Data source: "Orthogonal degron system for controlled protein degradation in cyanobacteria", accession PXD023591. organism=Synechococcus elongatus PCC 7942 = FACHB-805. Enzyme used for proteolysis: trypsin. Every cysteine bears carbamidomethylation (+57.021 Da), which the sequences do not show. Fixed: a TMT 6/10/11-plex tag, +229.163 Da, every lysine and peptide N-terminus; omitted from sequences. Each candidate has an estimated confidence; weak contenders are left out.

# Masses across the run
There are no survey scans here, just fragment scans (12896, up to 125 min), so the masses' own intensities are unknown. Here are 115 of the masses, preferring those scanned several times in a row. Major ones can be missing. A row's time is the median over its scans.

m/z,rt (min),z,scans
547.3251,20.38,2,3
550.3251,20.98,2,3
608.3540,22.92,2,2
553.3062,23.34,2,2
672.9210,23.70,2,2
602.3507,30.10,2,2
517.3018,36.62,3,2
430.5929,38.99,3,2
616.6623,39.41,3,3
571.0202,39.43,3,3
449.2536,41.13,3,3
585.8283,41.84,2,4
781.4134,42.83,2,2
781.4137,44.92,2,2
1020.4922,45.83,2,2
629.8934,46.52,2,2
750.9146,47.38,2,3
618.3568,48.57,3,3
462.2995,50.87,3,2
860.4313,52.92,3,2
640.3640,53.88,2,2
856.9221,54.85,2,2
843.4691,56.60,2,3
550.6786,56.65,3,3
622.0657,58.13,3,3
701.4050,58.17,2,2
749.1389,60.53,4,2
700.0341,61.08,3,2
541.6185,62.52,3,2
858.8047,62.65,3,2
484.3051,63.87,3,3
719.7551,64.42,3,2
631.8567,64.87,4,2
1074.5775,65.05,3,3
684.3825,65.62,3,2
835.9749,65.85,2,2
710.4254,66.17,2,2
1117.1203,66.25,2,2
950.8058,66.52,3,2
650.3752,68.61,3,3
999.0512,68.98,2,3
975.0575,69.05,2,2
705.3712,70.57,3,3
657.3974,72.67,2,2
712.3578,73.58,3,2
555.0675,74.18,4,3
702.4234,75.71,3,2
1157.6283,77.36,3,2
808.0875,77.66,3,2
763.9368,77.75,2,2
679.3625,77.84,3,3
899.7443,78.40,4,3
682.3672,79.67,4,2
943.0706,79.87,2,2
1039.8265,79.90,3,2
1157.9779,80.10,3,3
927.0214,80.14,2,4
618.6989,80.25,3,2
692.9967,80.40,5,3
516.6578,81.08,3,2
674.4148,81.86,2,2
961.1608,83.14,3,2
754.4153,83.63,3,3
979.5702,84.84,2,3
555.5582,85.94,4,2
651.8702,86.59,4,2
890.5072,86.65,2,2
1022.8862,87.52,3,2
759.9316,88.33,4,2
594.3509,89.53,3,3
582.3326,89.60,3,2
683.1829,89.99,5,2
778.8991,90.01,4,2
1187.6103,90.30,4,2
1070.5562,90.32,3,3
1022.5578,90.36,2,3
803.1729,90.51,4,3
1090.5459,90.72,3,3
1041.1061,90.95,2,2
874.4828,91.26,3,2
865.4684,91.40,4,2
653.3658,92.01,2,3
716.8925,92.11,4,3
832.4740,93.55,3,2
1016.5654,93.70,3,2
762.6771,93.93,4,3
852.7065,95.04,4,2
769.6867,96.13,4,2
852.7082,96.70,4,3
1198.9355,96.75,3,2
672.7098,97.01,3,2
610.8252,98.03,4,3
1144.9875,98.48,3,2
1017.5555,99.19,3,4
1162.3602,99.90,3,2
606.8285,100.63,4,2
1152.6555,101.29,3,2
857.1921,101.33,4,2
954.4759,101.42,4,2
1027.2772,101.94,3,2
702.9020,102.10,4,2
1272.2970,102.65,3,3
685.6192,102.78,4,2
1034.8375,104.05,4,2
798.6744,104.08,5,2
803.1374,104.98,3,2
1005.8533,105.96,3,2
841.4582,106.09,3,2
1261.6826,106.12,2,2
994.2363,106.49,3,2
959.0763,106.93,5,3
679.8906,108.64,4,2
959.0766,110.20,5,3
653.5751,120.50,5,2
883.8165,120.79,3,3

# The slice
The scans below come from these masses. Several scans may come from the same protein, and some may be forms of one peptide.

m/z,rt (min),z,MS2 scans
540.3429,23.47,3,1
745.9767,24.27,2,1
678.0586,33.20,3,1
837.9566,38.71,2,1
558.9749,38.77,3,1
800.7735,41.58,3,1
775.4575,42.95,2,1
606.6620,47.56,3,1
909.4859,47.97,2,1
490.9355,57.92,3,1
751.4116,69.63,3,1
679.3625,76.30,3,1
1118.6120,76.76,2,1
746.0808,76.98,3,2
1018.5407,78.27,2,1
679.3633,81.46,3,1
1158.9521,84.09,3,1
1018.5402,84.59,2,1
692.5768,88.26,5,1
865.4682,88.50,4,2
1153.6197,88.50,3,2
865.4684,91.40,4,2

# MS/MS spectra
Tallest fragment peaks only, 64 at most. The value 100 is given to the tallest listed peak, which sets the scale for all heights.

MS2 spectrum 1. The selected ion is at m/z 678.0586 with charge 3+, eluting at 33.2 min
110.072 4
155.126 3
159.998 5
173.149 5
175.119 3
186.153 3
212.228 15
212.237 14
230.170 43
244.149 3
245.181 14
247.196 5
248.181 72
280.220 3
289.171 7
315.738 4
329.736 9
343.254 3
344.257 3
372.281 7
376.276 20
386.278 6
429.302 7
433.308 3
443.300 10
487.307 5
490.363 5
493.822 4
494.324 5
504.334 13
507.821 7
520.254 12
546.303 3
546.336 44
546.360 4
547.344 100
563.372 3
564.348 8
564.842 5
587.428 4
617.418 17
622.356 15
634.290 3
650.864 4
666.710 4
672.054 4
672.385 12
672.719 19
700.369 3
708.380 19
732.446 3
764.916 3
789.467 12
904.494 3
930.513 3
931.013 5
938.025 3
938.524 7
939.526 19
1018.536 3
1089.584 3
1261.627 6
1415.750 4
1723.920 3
Assignment: KALNENDGDLQK
Conf.: near certain, 99%
Assigned peaks: 230.170 [whole tag]; 329.736 [b2++]; 376.276 [y1]; 386.278 [b3++]; 443.300 [b4++]; 487.307 [y2-NH3]; 504.334 [y2]; 507.821 [b5++]; 564.842 [b6++]; 587.428 [b1]; 617.418 [y3]; 622.356 [b7++]; 650.864 [b8++]; 672.054 [parent-H2O+++]; 672.385 [parent-NH3+++]; 672.719 [parent-NH3+++ M+1]; 708.380 [b9++]; 732.446 [y4]; 764.916 [b10++]; 789.467 [y5]; 904.494 [y6]; 1018.536 [y7]; 1261.627 [y9]; 1415.750 [b9]

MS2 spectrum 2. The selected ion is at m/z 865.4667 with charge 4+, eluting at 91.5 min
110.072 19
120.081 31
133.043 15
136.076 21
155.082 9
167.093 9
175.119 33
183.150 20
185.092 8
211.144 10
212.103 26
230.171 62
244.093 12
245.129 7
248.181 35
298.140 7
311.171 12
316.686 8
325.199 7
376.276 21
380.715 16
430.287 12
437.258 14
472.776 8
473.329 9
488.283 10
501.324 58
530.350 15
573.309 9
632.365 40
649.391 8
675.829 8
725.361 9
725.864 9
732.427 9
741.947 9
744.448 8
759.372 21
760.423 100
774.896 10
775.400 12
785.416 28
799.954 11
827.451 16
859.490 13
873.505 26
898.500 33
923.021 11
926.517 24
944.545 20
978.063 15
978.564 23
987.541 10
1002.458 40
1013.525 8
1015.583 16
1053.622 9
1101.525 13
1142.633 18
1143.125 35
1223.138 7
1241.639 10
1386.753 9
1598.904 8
Assignment: SIAMQIAACPNVEFVKVEDIPAEIAER
Conf.: near certain, 99%
Assigned peaks: 120.081 [imm F]; 133.043 [imm C(cam)]; 175.119 [y1]; 183.150 [int(IP-CO)]; 211.144 [int(IP)]; 212.103 [int(PN)]; 230.171 [whole tag]; 298.140 [int(PAE)]; 311.171 [int(PNV)]; 430.287 [b2]; 473.329 [a3]; 488.283 [y4]; 501.324 [b3]; 632.365 [b4]; 732.427 [a5]; 760.423 [b5]; 785.416 [y7]; 799.954 [y12++]; 873.505 [b6]; 898.500 [y8]; 923.021 [y14++]; 944.545 [b7]; 987.541 [y15++]; 1013.525 [y9]; 1015.583 [b8]; 1142.633 [y18++]; 1143.125 [y18++ M+1]; 1241.639 [y11]; 1598.904 [y12]

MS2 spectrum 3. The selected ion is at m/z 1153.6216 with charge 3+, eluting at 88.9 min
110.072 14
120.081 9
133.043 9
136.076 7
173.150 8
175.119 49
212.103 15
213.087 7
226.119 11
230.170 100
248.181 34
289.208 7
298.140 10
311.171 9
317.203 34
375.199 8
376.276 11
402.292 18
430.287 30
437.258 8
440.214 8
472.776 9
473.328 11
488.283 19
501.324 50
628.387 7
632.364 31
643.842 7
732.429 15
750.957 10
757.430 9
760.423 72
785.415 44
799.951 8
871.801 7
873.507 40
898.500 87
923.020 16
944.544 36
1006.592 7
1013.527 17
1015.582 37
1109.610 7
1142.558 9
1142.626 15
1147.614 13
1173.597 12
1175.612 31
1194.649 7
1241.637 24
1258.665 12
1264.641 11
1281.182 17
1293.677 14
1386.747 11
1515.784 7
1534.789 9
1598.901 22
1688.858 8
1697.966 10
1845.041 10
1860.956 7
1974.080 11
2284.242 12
Same neutral mass as scan 2, in a different charge state, but 3 min earlier. Recurring here: that scan's y7, y8, y9, y11, y12, y12++, y14++ and y18++.
Assignment: SIAMQIAACPNVEFVKVEDIPAEIAER
Conf.: near certain, 99%
Assigned peaks: 120.081 [imm F]; 133.043 [imm C(cam)]; 175.119 [y1]; 212.103 [int(PN)]; 230.170 [whole tag]; 289.208 [a1]; 298.140 [int(PAE)]; 311.171 [int(PNV)]; 317.203 [b1]; 375.199 [y3]; 402.292 [a2]; 430.287 [b2]; 440.214 [int(PNVE)]; 473.328 [a3]; 488.283 [y4]; 501.324 [b3]; 632.364 [b4]; 732.429 [a5]; 760.423 [b5]; 785.415 [y7]; 799.951 [y12++]; 873.507 [b6]; 898.500 [y8]; 923.020 [y14++]; 944.544 [b7]; 1013.527 [y9]; 1015.582 [b8]; 1109.610 [b16++]; 1142.626 [y18++]; 1147.614 [parent-H2O+++]; 1175.612 [b9]; 1241.637 [y11]; 1281.182 [b19++]; 1293.677 [y21++]; 1598.901 [y12]; 1697.966 [y13]; 1845.041 [y14]; 1860.956 [b15]; 1974.080 [y15]; 2284.242 [y18]

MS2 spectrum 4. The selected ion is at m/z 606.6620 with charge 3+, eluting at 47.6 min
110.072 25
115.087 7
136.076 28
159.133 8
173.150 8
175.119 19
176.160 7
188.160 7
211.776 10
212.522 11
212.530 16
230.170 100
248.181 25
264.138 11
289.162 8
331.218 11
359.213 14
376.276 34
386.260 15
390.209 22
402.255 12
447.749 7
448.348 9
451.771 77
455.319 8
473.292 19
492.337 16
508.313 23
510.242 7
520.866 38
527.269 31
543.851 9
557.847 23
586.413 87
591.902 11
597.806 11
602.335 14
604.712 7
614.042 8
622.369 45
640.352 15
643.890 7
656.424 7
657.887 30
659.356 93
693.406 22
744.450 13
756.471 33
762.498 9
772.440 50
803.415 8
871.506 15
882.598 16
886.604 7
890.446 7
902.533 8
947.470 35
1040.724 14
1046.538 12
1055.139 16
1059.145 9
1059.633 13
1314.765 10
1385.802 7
Assignment: TAAEGLVGSYIHTGGR
Conf.: near certain, 99%
Assigned peaks: 110.072 [imm H]; 136.076 [imm Y]; 175.119 [y1]; 230.170 [whole tag]; 264.138 [y5++]; 289.162 [y3]; 331.218 [b1]; 390.209 [y4]; 402.255 [b2]; 473.292 [b3]; 510.242 [y5-NH3]; 527.269 [y5]; 602.335 [b4]; 640.352 [y6]; 659.356 [b5]; 744.450 [a6]; 772.440 [b6]; 803.415 [y7]; 871.506 [b7]; 890.446 [y8]; 947.470 [y9]; 1046.538 [y10]
Likely co-fragmented peptide: EAKDLVEAAPKPIK, charge 4, m/z 607.14; its peaks: 376.276 [y1]; 586.413 [y3]; 902.533 [b4]; 1040.724 [y5]; 1314.765 [b8]; 1385.802 [b9]

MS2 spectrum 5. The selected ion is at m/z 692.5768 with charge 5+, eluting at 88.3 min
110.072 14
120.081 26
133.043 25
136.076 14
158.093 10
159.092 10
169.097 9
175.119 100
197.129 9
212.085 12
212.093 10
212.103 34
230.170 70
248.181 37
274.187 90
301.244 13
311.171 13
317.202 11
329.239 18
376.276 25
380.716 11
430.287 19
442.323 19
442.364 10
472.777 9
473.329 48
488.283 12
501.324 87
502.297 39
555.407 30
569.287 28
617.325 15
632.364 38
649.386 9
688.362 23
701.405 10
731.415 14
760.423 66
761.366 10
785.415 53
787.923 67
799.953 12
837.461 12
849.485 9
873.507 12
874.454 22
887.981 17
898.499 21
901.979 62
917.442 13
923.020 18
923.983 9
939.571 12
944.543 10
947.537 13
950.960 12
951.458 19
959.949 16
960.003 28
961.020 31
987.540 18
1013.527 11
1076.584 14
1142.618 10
Same neutral mass as scan 3, in a different charge state. Recurring here: scan 3's y1, y4, y7, y8, y9, y12++, y14++ and y18++.
Assignment: SIAMQIAACPNVEFVKVEDIPAEIAER
Conf.: near certain, 99%
Assigned peaks: 120.081 [imm F]; 133.043 [imm C(cam)]; 158.093 [y1-NH3]; 169.097 [int(PA)]; 175.119 [y1]; 212.103 [int(PN)]; 230.170 [whole tag]; 311.171 [int(PNV)]; 317.202 [b1]; 430.287 [b2]; 473.329 [a3]; 488.283 [y4]; 501.324 [b3]; 617.325 [y5]; 632.364 [b4]; 688.362 [y6]; 701.405 [int(KVED)]; 760.423 [b5]; 785.415 [y7]; 799.953 [y12++]; 849.485 [y13++]; 873.507 [b6]; 898.499 [y8]; 923.020 [y14++]; 944.543 [b7]; 987.540 [y15++]; 1013.527 [y9]; 1142.618 [y18++]

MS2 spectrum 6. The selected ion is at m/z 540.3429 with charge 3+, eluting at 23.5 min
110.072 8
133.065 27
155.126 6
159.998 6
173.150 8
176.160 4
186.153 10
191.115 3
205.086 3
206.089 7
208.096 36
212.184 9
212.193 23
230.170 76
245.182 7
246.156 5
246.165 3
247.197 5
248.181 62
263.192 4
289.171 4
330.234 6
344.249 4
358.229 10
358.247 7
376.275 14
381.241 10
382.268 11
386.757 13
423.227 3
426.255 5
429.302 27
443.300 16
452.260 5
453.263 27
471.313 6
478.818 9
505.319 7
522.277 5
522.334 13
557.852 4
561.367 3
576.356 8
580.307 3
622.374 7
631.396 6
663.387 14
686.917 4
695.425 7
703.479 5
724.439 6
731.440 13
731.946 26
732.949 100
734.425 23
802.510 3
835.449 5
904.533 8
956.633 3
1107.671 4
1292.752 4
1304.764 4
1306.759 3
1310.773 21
Assignment: QKGIASAEK
Conf.: near certain, 99%
Assigned peaks: 230.170 [whole tag]; 330.234 [a1]; 358.229 [b1]; 358.247 [b2++]; 376.275 [y1]; 386.757 [b3++]; 443.300 [b4++]; 478.818 [b5++]; 505.319 [y2]; 522.334 [b6++]; 557.852 [b7++]; 576.356 [y3]; 622.374 [b8++]; 631.396 [y8++]; 663.387 [y4]; 734.425 [y5]; 904.533 [y7]; 956.633 [b5]

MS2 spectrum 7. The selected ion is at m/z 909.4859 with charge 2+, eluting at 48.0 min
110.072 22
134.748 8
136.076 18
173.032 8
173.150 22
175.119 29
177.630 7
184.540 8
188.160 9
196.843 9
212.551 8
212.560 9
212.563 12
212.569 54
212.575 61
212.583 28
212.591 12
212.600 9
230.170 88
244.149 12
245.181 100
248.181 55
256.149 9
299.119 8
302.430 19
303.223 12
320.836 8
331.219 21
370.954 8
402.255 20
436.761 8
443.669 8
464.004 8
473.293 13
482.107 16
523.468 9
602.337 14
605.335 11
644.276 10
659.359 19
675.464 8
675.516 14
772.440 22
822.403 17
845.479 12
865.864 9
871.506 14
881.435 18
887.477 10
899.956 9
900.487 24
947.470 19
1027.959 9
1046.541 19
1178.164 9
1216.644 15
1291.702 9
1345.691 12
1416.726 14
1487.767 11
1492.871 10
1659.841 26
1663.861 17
Same neutral mass as scan 4, in a different charge state and at about the same time. Shared peaks include that scan's b3, b4, b5, b6, b7, y1, y9 and y10.
Assignment: TAAEGLVGSYIHTGGR
Conf.: near certain, 99%
Assigned peaks: 110.072 [imm H]; 136.076 [imm Y]; 175.119 [y1]; 230.170 [whole tag]; 303.223 [a1]; 331.219 [b1]; 402.255 [b2]; 473.293 [b3]; 602.337 [b4]; 659.359 [b5]; 772.440 [b6]; 871.506 [b7]; 900.487 [parent-H2O++]; 947.470 [y9]; 1046.541 [y10]; 1216.644 [y12]; 1291.702 [b11]; 1345.691 [y13]; 1416.726 [y14]; 1487.767 [y15]

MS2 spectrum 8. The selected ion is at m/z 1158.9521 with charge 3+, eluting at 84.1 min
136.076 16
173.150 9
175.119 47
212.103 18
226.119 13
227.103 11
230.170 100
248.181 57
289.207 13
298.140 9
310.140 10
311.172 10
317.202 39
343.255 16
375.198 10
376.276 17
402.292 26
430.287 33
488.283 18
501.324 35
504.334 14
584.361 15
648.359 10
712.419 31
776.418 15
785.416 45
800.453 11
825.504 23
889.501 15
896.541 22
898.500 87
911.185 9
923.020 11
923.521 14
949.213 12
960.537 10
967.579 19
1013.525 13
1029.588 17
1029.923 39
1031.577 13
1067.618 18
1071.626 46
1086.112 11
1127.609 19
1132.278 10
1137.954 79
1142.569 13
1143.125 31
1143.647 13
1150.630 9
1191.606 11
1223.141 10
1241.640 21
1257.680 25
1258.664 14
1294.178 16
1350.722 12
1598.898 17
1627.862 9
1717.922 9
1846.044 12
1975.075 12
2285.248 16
Against scan 5, this peptide measures about 15.99 Da heavier. The peaks in common include scan 5's b2, b3, y1, y4, y7, y8, y9 and y14++. Moved by the same mass: that scan's b4 to 648.359, b5 to 776.418, b6 to 889.501, b7 to 960.537.
Assignment: SIAM[Oxidation]QIAACPNVEFVKVEDIPAEIAER
Conf.: near certain, 99%
Assigned peaks: 175.119 [y1]; 230.170 [whole tag]; 289.207 [a1]; 298.140 [int(PAE)]; 311.172 [int(PNV)]; 317.202 [b1]; 375.198 [y3]; 402.292 [a2]; 430.287 [b2]; 488.283 [y4]; 501.324 [b3]; 584.361 [b4-CH4SO]; 648.359 [b4]; 712.419 [b5-CH4SO]; 776.418 [b5]; 785.416 [y7]; 825.504 [b6-CH4SO]; 889.501 [b6]; 896.541 [b7-CH4SO]; 898.500 [y8]; 923.020 [y14++]; 923.521 [y14++ M+1]; 960.537 [b7]; 967.579 [b8-CH4SO]; 1013.525 [y9]; 1031.577 [b8]; 1127.609 [b9-CH4SO]; 1142.569 [y10]; 1191.606 [b9]; 1223.141 [b18-NH3++]; 1241.640 [y11]; 1598.898 [y12]

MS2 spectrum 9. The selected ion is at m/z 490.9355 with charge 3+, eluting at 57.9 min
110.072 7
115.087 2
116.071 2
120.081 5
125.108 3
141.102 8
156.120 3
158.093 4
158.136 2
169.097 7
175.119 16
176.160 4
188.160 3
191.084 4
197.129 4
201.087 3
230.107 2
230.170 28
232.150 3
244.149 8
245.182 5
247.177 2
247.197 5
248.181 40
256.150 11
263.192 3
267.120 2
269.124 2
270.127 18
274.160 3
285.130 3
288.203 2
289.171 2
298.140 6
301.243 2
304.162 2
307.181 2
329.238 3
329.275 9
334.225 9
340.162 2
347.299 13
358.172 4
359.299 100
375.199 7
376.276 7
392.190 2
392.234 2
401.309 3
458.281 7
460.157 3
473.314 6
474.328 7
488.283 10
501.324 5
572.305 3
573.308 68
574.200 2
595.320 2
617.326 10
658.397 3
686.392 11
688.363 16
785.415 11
Relative to scan 2, this peptide measures about 1988.05 Da lighter. The peaks in common include that scan's y1, y4 and y7.
Assignment: VEDIPAEIAER
Conf.: near certain, 99%
Assigned peaks: 158.093 [y1-NH3]; 175.119 [y1]; 230.170 [whole tag]; 298.140 [int(PAE)]; 301.243 [a1]; 304.162 [y2]; 329.238 [b1]; 358.172 [y3-NH3]; 375.199 [y3]; 458.281 [b2]; 488.283 [y4]; 573.308 [b3]; 617.326 [y5]; 658.397 [a4]; 686.392 [b4]; 688.363 [y6]; 785.415 [y7]

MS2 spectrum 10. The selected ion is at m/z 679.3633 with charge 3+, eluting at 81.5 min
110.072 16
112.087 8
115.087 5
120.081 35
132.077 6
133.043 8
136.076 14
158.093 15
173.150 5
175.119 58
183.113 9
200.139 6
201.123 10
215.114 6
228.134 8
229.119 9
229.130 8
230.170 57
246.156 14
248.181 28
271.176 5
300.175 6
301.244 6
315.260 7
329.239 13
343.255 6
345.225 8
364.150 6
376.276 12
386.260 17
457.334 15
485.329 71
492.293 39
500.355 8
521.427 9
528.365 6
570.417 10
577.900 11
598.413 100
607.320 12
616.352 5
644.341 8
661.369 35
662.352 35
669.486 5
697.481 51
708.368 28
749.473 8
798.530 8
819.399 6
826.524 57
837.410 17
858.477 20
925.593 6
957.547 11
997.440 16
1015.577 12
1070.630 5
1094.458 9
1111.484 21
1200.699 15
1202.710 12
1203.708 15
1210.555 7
Assignment: VGVLVEVNCETDFVAR
Conf.: near certain, 99%
Assigned peaks: 112.087 [imm R-NH3]; 120.081 [imm F]; 133.043 [imm C(cam)]; 158.093 [y1-NH3]; 175.119 [y1]; 201.123 [int(VE-CO)]; 229.119 [int(VE)]; 229.130 [y2-NH3]; 230.170 [whole tag]; 246.156 [y2]; 301.244 [a1]; 329.239 [b1]; 345.225 [y3]; 364.150 [int(TDF)]; 386.260 [b2]; 457.334 [a3]; 485.329 [b3]; 492.293 [y4]; 570.417 [a4]; 598.413 [b4]; 607.320 [y5]; 669.486 [a5]; 697.481 [b5]; 708.368 [y6]; 798.530 [a6]; 819.399 [y7-H2O]; 826.524 [b6]; 837.410 [y7]; 925.593 [b7]; 997.440 [y8]; 1094.458 [y9-NH3]; 1111.484 [y9]; 1210.555 [y10]

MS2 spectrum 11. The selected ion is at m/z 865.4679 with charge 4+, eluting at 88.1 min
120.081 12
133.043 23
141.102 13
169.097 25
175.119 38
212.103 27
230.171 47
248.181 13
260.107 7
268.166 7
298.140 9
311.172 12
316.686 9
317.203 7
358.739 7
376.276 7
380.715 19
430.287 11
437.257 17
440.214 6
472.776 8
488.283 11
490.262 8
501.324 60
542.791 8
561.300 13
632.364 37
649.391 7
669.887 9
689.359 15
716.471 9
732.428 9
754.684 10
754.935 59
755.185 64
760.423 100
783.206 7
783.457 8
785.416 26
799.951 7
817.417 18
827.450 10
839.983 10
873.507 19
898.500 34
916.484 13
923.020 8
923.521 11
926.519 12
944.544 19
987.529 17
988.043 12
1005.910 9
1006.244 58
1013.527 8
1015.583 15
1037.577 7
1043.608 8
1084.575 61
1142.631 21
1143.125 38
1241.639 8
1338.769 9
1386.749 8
Same neutral mass as scan 3, at another charge. The peaks in common include that scan's y4, y7, y8, y9, y11, y12++, y14++ and y18++.
Assignment: SIAMQIAACPNVEFVKVEDIPAEIAER
Conf.: near certain, 99%
Assigned peaks: 120.081 [imm F]; 133.043 [imm C(cam)]; 175.119 [y1]; 230.171 [whole tag]; 298.140 [int(PAE)]; 311.172 [int(PNV)]; 317.203 [b1]; 430.287 [b2]; 440.214 [int(PNVE)]; 488.283 [y4]; 501.324 [b3]; 632.364 [b4]; 732.428 [a5]; 760.423 [b5]; 785.416 [y7]; 799.951 [y12++]; 873.507 [b6]; 898.500 [y8]; 923.020 [y14++]; 923.521 [y14++ M+1]; 944.544 [b7]; 1013.527 [y9]; 1015.583 [b8]; 1142.631 [y18++]; 1143.125 [y18++ M+1]; 1241.639 [y11]

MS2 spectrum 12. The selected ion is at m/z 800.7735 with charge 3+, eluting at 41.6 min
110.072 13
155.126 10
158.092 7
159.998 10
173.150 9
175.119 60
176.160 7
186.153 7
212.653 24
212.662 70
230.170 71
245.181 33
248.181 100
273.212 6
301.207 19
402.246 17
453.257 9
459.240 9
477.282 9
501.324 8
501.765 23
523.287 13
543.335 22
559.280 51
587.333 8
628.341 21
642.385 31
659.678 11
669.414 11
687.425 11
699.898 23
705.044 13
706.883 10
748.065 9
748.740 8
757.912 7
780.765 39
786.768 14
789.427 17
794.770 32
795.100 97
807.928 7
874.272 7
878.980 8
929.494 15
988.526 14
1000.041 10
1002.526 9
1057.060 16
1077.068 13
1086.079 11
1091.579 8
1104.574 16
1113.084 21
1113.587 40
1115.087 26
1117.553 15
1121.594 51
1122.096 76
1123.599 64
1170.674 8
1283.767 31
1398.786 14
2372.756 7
Assignment: AIEMGRDDLANKPENIR
Conf.: near certain, 99%
Assigned peaks: 158.092 [y1-NH3]; 175.119 [y1]; 230.170 [whole tag]; 273.212 [a1]; 301.207 [b1]; 402.246 [y3]; 501.765 [b7++]; 543.335 [b3]; 559.280 [b8++]; 628.341 [y5]; 642.385 [y9++]; 699.898 [y10++]; 794.770 [parent-H2O+++]; 795.100 [parent-NH3+++]; 929.494 [y14++]; 1000.041 [b14++]; 1002.526 [b7]; 1057.060 [b15++]; 1117.553 [b8]; 1170.674 [y8]; 1283.767 [y9]; 1398.786 [y10]

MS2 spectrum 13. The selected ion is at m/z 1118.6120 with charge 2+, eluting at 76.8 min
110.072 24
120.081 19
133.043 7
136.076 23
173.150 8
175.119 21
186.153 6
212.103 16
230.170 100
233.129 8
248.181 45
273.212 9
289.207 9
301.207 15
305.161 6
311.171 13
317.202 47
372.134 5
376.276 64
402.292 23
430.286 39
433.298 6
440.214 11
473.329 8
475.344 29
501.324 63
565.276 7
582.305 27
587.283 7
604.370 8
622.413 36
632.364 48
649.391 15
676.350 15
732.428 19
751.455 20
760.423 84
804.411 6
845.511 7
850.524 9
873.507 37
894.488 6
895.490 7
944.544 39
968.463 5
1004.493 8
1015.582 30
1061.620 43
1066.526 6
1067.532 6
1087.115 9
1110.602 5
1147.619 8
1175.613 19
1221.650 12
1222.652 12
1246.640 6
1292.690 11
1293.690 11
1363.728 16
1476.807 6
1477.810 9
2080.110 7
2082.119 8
Relative to scan 2, the neutral mass is about 1222.63 Da lighter. Recurring here: scan 2's b2, b3, b4, b5, b6, b7 and b8. Shifted by that mass: scan 2's y12 to 376.276 (y1 here).
Assignment: SIAMQIAACPNVEFVK
Conf.: near certain, 99%
Assigned peaks: 120.081 [imm F]; 133.043 [imm C(cam)]; 212.103 [int(PN)]; 230.170 [whole tag]; 289.207 [a1]; 311.171 [int(PNV)]; 317.202 [b1]; 372.134 [int(CPN)]; 376.276 [y1]; 402.292 [a2]; 430.286 [b2]; 440.214 [int(PNVE)]; 473.329 [a3]; 475.344 [y2]; 501.324 [b3]; 587.283 [int(PNVEF)]; 604.370 [a4]; 622.413 [y3]; 632.364 [b4]; 732.428 [a5]; 751.455 [y4]; 760.423 [b5]; 845.511 [a6]; 850.524 [y5]; 873.507 [b6]; 944.544 [b7]; 1015.582 [b8]; 1061.620 [y7]; 1147.619 [a9]; 1175.613 [b9]; 1221.650 [y8]; 1222.652 [y8 M+1]; 1292.690 [y9]; 1293.690 [y9 M+1]; 1363.728 [y10]; 1476.807 [y11]; 1477.810 [y11 M+1]

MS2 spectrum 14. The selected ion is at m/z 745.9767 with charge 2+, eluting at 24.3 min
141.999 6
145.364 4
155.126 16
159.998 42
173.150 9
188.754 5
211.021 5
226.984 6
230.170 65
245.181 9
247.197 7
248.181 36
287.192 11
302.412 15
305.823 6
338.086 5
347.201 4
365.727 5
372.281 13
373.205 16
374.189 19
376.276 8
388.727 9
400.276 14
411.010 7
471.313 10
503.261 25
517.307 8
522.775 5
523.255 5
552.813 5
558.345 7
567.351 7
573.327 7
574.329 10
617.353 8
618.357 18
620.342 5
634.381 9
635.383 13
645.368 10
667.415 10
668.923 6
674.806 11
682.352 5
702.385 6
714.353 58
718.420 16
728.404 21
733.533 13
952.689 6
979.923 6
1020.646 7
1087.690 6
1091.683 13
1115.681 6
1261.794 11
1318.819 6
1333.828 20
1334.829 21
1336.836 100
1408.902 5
Assignment: GIASAEKK
Conf.: very likely, 90%
Assigned peaks: 230.170 [whole tag]; 287.192 [b1]; 372.281 [a2]; 376.276 [y1]; 400.276 [b2]; 471.313 [b3]; 558.345 [b4]; 733.533 [y2]; 1020.646 [y5]; 1087.690 [a7]; 1091.683 [y6]; 1115.681 [b7]

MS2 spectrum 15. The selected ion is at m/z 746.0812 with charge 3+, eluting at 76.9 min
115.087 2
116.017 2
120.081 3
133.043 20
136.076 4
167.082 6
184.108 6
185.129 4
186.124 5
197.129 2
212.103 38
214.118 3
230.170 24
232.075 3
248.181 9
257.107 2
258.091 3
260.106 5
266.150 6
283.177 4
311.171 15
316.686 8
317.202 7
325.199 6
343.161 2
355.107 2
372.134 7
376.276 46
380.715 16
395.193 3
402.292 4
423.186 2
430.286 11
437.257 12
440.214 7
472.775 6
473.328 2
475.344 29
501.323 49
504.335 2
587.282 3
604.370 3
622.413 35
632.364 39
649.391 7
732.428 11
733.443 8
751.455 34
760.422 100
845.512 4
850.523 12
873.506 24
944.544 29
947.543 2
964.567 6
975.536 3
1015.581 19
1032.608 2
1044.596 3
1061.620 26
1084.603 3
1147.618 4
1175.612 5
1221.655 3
Same neutral mass as scan 13, at another charge and at about the same time. The peaks in common include that scan's b9, y1, y2, y3, y4, y5, y7 and y8.
Assignment: SIAMQIAACPNVEFVK
Conf.: near certain, 99%
Assigned peaks: 120.081 [imm F]; 133.043 [imm C(cam)]; 184.108 [int(PN-CO)]; 185.129 [int(IA)]; 186.124 [int(NV-CO)]; 212.103 [int(PN)]; 214.118 [int(NV)]; 230.170 [whole tag]; 232.075 [int(AC)]; 258.091 [int(CP)]; 260.106 [int(MQ)]; 311.171 [int(PNV)]; 317.202 [b1]; 343.161 [int(NVE)]; 372.134 [int(CPN)]; 376.276 [y1]; 402.292 [a2]; 430.286 [b2]; 440.214 [int(PNVE)]; 473.328 [a3]; 475.344 [y2]; 501.323 [b3]; 587.282 [int(PNVEF)]; 604.370 [a4]; 622.413 [y3]; 632.364 [b4]; 732.428 [a5]; 733.443 [y4-H2O]; 751.455 [y4]; 760.422 [b5]; 845.512 [a6]; 850.523 [y5]; 873.506 [b6]; 944.544 [b7]; 947.543 [y6-NH3]; 964.567 [y6]; 1015.581 [b8]; 1044.596 [y7-NH3]; 1061.620 [y7]; 1147.618 [a9]; 1175.612 [b9]; 1221.655 [y8]

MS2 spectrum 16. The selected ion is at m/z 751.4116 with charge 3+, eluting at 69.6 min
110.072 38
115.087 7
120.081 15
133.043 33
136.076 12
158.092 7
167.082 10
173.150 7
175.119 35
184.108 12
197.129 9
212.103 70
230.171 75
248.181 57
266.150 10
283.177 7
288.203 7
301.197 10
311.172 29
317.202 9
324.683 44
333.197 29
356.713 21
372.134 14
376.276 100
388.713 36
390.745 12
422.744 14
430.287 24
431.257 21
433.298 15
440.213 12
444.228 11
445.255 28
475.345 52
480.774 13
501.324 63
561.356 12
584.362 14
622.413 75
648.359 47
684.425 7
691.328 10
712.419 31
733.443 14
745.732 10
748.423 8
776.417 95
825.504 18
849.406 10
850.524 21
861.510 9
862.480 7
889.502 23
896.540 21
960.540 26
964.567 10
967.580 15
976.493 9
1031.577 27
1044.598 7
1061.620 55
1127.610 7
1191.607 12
Compared with scan 15, the neutral mass is about 15.99 Da heavier. The peaks in common include scan 15's b2, b3, y1, y2, y3, y5, y6 and y7. Shifted by that mass: scan 15's b4 to 648.359, b5 to 776.417, b6 to 889.502, b7 to 960.540, b8 to 1031.577.
Assignment: SIAM[Oxidation]QIAACPNVEFVK
Conf.: near certain, 99%
Assigned peaks: 120.081 [imm F]; 133.043 [imm C(cam)]; 184.108 [int(PN-CO)]; 212.103 [int(PN)]; 230.171 [whole tag]; 311.172 [int(PNV)]; 317.202 [b1]; 372.134 [int(CPN)]; 376.276 [y1]; 430.287 [b2]; 440.213 [int(PNVE)]; 475.345 [y2]; 501.324 [b3]; 584.362 [b4-CH4SO]; 622.413 [y3]; 648.359 [b4]; 712.419 [b5-CH4SO]; 733.443 [y4-H2O]; 745.732 [parent-NH3+++]; 748.423 [a5]; 776.417 [b5]; 825.504 [b6-CH4SO]; 850.524 [y5]; 861.510 [a6]; 889.502 [b6]; 896.540 [b7-CH4SO]; 960.540 [b7]; 964.567 [y6]; 967.580 [b8-CH4SO]; 1031.577 [b8]; 1044.598 [y7-NH3]; 1061.620 [y7]; 1127.610 [b9-CH4SO]; 1191.607 [b9]

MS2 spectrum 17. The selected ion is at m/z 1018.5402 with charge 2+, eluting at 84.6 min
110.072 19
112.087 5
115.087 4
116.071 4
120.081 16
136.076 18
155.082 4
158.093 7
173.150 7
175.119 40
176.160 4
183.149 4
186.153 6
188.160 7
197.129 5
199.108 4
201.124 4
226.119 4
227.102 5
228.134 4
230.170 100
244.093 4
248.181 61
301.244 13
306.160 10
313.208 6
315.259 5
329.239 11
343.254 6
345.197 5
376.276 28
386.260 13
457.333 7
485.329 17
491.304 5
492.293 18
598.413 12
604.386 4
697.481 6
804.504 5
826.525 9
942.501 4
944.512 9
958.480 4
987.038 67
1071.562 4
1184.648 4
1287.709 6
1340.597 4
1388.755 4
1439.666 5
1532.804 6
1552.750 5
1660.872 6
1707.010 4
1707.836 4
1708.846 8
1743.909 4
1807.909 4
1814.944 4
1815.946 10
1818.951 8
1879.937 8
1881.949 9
Same neutral mass as scan 10, in a different charge state, but 3 min later. Shared peaks include that scan's b1, b2, b3, b4, b5, b6, y1 and y4.
Assignment: VGVLVEVNCETDFVAR
Conf.: near certain, 99%
Assigned peaks: 112.087 [imm R-NH3]; 120.081 [imm F]; 158.093 [y1-NH3]; 175.119 [y1]; 230.170 [whole tag]; 301.244 [a1]; 329.239 [b1]; 386.260 [b2]; 457.333 [a3]; 485.329 [b3]; 492.293 [y4]; 598.413 [b4]; 697.481 [b5]; 826.525 [b6]; 1707.836 [y15]; 1708.846 [y15 M+1]

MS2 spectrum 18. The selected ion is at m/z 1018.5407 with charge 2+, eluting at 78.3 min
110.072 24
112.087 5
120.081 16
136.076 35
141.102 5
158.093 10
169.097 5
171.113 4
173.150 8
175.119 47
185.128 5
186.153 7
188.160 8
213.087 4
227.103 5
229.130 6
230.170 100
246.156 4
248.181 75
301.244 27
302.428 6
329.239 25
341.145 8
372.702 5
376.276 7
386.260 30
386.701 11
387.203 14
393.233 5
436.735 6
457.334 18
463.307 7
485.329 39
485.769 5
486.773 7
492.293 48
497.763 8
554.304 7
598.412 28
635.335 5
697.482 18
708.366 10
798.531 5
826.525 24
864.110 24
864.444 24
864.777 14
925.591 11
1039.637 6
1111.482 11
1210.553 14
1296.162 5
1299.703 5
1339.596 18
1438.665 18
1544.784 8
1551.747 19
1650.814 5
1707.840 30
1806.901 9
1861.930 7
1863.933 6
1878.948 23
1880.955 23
The same precursor as scan 17, but 6 min earlier. Shared peaks include that scan's b2, b3, b4, b5, b6, y1, y4 and y15.
Assignment: VGVLVEVNCETDFVAR
Conf.: near certain, 99%
Assigned peaks: 112.087 [imm R-NH3]; 120.081 [imm F]; 158.093 [y1-NH3]; 171.113 [int(VA)]; 175.119 [y1]; 229.130 [y2-NH3]; 230.170 [whole tag]; 246.156 [y2]; 301.244 [a1]; 329.239 [b1]; 386.260 [b2]; 457.334 [a3]; 485.329 [b3]; 492.293 [y4]; 598.412 [b4]; 697.482 [b5]; 708.366 [y6]; 798.531 [a6]; 826.525 [b6]; 925.591 [b7]; 1039.637 [b8]; 1111.482 [y9]; 1210.553 [y10]; 1339.596 [y11]; 1438.665 [y12]; 1544.784 [b12]; 1551.747 [y13]; 1650.814 [y14]; 1707.840 [y15]

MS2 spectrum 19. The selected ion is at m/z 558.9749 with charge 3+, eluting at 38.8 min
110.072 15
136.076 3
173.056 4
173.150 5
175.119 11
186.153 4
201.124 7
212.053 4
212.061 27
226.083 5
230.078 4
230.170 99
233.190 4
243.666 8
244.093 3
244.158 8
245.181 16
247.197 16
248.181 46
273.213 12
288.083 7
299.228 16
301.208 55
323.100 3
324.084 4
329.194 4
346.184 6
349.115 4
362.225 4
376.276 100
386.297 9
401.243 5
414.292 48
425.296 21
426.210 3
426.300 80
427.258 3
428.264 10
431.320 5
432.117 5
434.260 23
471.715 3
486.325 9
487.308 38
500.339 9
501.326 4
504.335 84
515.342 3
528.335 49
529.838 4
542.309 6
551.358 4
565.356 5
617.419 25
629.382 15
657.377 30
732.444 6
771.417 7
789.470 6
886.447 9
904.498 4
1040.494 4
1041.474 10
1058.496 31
Relative to scan 1, the neutral mass is about 357.25 Da lighter. Recurring here: that scan's y1, y2, y3, y4, y5 and y6. Moved by the same mass: that scan's b9 to 1058.496 (b8 here).
Assignment: ALNENDGDLQK
Conf.: near certain, 99%
Assigned peaks: 173.056 [int(DG)]; 226.083 [int(NE-H2O)]; 230.078 [int(ND)]; 230.170 [whole tag]; 244.093 [int(NE)]; 244.158 [y2-NH3++]; 273.213 [a1]; 288.083 [int(DGD)]; 301.208 [b1]; 376.276 [y1]; 386.297 [a2]; 414.292 [b2]; 486.325 [y2-H2O]; 487.308 [y2-NH3]; 500.339 [a3]; 504.335 [y2]; 528.335 [b3]; 617.419 [y3]; 629.382 [a4]; 657.377 [b4]; 732.444 [y4]; 771.417 [b5]; 789.470 [y5]; 886.447 [b6]; 904.498 [y6]; 1040.494 [b8-H2O]; 1041.474 [b8-NH3]; 1058.496 [b8]

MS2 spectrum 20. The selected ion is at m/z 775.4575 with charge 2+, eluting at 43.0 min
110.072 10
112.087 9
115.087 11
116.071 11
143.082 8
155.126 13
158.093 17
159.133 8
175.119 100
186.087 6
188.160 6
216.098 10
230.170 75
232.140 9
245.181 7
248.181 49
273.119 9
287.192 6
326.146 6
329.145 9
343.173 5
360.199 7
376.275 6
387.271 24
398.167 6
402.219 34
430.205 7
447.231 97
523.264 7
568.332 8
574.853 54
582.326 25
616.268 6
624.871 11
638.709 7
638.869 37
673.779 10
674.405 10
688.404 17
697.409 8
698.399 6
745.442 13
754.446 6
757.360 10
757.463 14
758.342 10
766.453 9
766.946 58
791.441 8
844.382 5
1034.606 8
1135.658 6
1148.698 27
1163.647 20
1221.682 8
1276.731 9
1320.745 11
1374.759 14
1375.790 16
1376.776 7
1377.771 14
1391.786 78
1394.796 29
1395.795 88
Assignment: GDKFQELVR
Conf.: near certain, 99%
Assigned peaks: 112.087 [imm R-NH3]; 158.093 [y1-NH3]; 175.119 [y1]; 230.170 [whole tag]; 287.192 [b1]; 387.271 [y3]; 402.219 [b2]; 574.853 [y7++]; 582.326 [b6++]; 638.869 [b7++]; 688.404 [b8++]; 766.453 [parent-H2O++]; 766.946 [parent-NH3++]; 791.441 [y6]; 1034.606 [b5]; 1135.658 [a6]; 1148.698 [y7]; 1163.647 [b6]; 1276.731 [b7]; 1375.790 [b8]

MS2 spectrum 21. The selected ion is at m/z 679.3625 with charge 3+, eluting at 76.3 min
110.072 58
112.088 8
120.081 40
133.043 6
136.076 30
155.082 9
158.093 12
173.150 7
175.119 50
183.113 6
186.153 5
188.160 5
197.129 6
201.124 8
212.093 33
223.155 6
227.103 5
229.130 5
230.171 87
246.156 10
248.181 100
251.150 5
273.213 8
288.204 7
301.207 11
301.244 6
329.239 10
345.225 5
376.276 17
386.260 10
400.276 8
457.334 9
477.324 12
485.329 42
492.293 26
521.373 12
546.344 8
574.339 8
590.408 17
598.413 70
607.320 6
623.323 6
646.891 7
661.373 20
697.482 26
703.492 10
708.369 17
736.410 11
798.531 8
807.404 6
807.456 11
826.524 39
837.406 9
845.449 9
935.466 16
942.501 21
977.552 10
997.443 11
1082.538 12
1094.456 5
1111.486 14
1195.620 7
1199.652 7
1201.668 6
Same neutral mass as scan 17, in a different charge state, but 8 min earlier. Shared peaks include that scan's b1, b2, b3, b4, b5, b6, y1 and y4.
Assignment: VGVLVEVNCETDFVAR
Conf.: near certain, 99%
Assigned peaks: 112.088 [imm R-NH3]; 120.081 [imm F]; 133.043 [imm C(cam)]; 158.093 [y1-NH3]; 175.119 [y1]; 229.130 [y2-NH3]; 230.171 [whole tag]; 246.156 [y2]; 301.244 [a1]; 329.239 [b1]; 345.225 [y3]; 386.260 [b2]; 457.334 [a3]; 485.329 [b3]; 492.293 [y4]; 598.413 [b4]; 607.320 [y5]; 697.482 [b5]; 708.369 [y6]; 798.531 [a6]; 826.524 [b6]; 837.406 [y7]; 997.443 [y8]; 1094.456 [y9-NH3]; 1111.486 [y9]
Likely co-fragmented peptide: AVYEDAGFIHLLTK, charge 3, m/z 679.06; its peaks: 376.276 [y1]; 400.276 [b2]; 477.324 [y2]; 590.408 [y3]; 703.492 [y4]; 807.404 [b5]; 935.466 [b7]; 1082.538 [b8]; 1195.620 [b9]

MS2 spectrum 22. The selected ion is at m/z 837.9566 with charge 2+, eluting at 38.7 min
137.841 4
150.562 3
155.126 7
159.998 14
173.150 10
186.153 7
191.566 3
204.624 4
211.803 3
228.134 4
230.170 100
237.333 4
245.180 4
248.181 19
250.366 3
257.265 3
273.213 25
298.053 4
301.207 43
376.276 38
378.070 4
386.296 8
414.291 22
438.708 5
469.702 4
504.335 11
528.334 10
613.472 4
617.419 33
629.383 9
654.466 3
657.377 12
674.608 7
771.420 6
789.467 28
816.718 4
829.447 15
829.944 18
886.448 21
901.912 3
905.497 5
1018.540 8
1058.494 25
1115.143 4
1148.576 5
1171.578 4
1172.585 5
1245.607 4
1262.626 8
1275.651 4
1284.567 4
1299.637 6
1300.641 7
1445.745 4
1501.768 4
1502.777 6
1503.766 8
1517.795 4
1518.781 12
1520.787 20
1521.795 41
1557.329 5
The same neutral mass as scan 19, at another charge and at about the same time. The peaks in common include scan 19's b4, b5, b6, b8, y1, y2, y3 and y5.
Assignment: ALNENDGDLQK
Conf.: near certain, 99%
Assigned peaks: 228.134 [int(LN)]; 230.170 [whole tag]; 273.213 [a1]; 301.207 [b1]; 376.276 [y1]; 386.296 [a2]; 414.291 [b2]; 504.335 [y2]; 528.334 [b3]; 617.419 [y3]; 629.383 [a4]; 657.377 [b4]; 771.420 [b5]; 789.467 [y5]; 829.447 [parent-NH3++]; 829.944 [parent-NH3++ M+1]; 886.448 [b6]; 1018.540 [y7]; 1058.494 [b8]; 1171.578 [b9]; 1172.585 [b9 M+1]; 1299.637 [b10]; 1300.641 [b10 M+1]

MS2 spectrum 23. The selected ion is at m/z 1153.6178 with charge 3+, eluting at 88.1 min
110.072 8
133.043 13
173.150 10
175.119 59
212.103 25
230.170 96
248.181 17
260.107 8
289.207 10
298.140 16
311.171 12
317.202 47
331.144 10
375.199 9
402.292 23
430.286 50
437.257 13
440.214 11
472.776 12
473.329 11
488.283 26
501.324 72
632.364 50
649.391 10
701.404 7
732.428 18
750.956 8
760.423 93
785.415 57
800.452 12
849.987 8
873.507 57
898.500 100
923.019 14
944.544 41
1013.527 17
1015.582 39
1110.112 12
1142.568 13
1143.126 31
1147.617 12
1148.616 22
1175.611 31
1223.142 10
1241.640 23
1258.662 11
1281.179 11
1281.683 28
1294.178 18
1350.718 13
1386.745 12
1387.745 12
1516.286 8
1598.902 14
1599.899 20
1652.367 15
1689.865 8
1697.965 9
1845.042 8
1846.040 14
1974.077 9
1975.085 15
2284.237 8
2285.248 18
The same neutral mass as scan 2, at another charge, but 3 min earlier. Shared peaks include scan 2's y1, y4, y7, y8, y9, y11, y12 and y14++.
Assignment: SIAMQIAACPNVEFVKVEDIPAEIAER
Conf.: near certain, 99%
Assigned peaks: 133.043 [imm C(cam)]; 175.119 [y1]; 212.103 [int(PN)]; 230.170 [whole tag]; 260.107 [int(MQ)]; 289.207 [a1]; 298.140 [int(PAE)]; 311.171 [int(PNV)]; 317.202 [b1]; 331.144 [int(AMQ)]; 375.199 [y3]; 402.292 [a2]; 430.286 [b2]; 440.214 [int(PNVE)]; 473.329 [a3]; 488.283 [y4]; 501.324 [b3]; 632.364 [b4]; 701.404 [int(KVED)]; 732.428 [a5]; 760.423 [b5]; 785.415 [y7]; 873.507 [b6]; 898.500 [y8]; 923.019 [y14++]; 944.544 [b7]; 1013.527 [y9]; 1015.582 [b8]; 1142.568 [y10]; 1147.617 [parent-H2O+++]; 1175.611 [b9]; 1241.640 [y11]; 1281.179 [b19++]; 1281.683 [b19++ M+1]; 1598.902 [y12]; 1599.899 [y12 M+1]; 1697.965 [y13]; 1845.042 [y14]; 1846.040 [y14 M+1]; 1974.077 [y15]; 1975.085 [y15 M+1]; 2284.237 [y18]; 2285.248 [y18 M+1]

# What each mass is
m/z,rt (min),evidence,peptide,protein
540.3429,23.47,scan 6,QKGIASAEK,tsf
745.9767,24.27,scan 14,GIASAEKK,tsf
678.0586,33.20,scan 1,KALNENDGDLQK,tsf
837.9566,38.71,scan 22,ALNENDGDLQK,tsf
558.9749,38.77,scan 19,ALNENDGDLQK,tsf
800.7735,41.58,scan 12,AIEMGRDDLANKPENIR,tsf
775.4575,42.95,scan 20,GDKFQELVR,tsf
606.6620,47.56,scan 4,TAAEGLVGSYIHTGGR,tsf
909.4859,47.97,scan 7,TAAEGLVGSYIHTGGR,tsf
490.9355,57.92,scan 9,VEDIPAEIAER,tsf
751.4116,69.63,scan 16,SIAM[Oxidation]QIAACPNVEFVK,tsf
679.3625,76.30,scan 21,VGVLVEVNCETDFVAR,tsf
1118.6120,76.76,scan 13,SIAMQIAACPNVEFVK,tsf
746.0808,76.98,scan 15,SIAMQIAACPNVEFVK,tsf
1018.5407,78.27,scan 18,VGVLVEVNCETDFVAR,tsf
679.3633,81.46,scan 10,VGVLVEVNCETDFVAR,tsf
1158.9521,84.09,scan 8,SIAM[Oxidation]QIAACPNVEFVKVEDIPAEIAER,tsf
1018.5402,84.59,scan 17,VGVLVEVNCETDFVAR,tsf
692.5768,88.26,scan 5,SIAMQIAACPNVEFVKVEDIPAEIAER,tsf
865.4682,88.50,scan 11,SIAMQIAACPNVEFVKVEDIPAEIAER,tsf
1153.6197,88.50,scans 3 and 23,SIAMQIAACPNVEFVKVEDIPAEIAER,tsf
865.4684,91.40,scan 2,SIAMQIAACPNVEFVKVEDIPAEIAER,tsf

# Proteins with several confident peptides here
- Scans 1, 2, 3, 4, 5, 6, 7, 8, 9, 10, 11, 12, 13, 14, 15, 16, 17, 18, 19, 20, 21, 22 and 23: 11 peptides of Elongation factor Ts (tsf, Q31K58). These scans cover residues 25-36, 43-52, 56-123 and 126-142 of its 221 residues.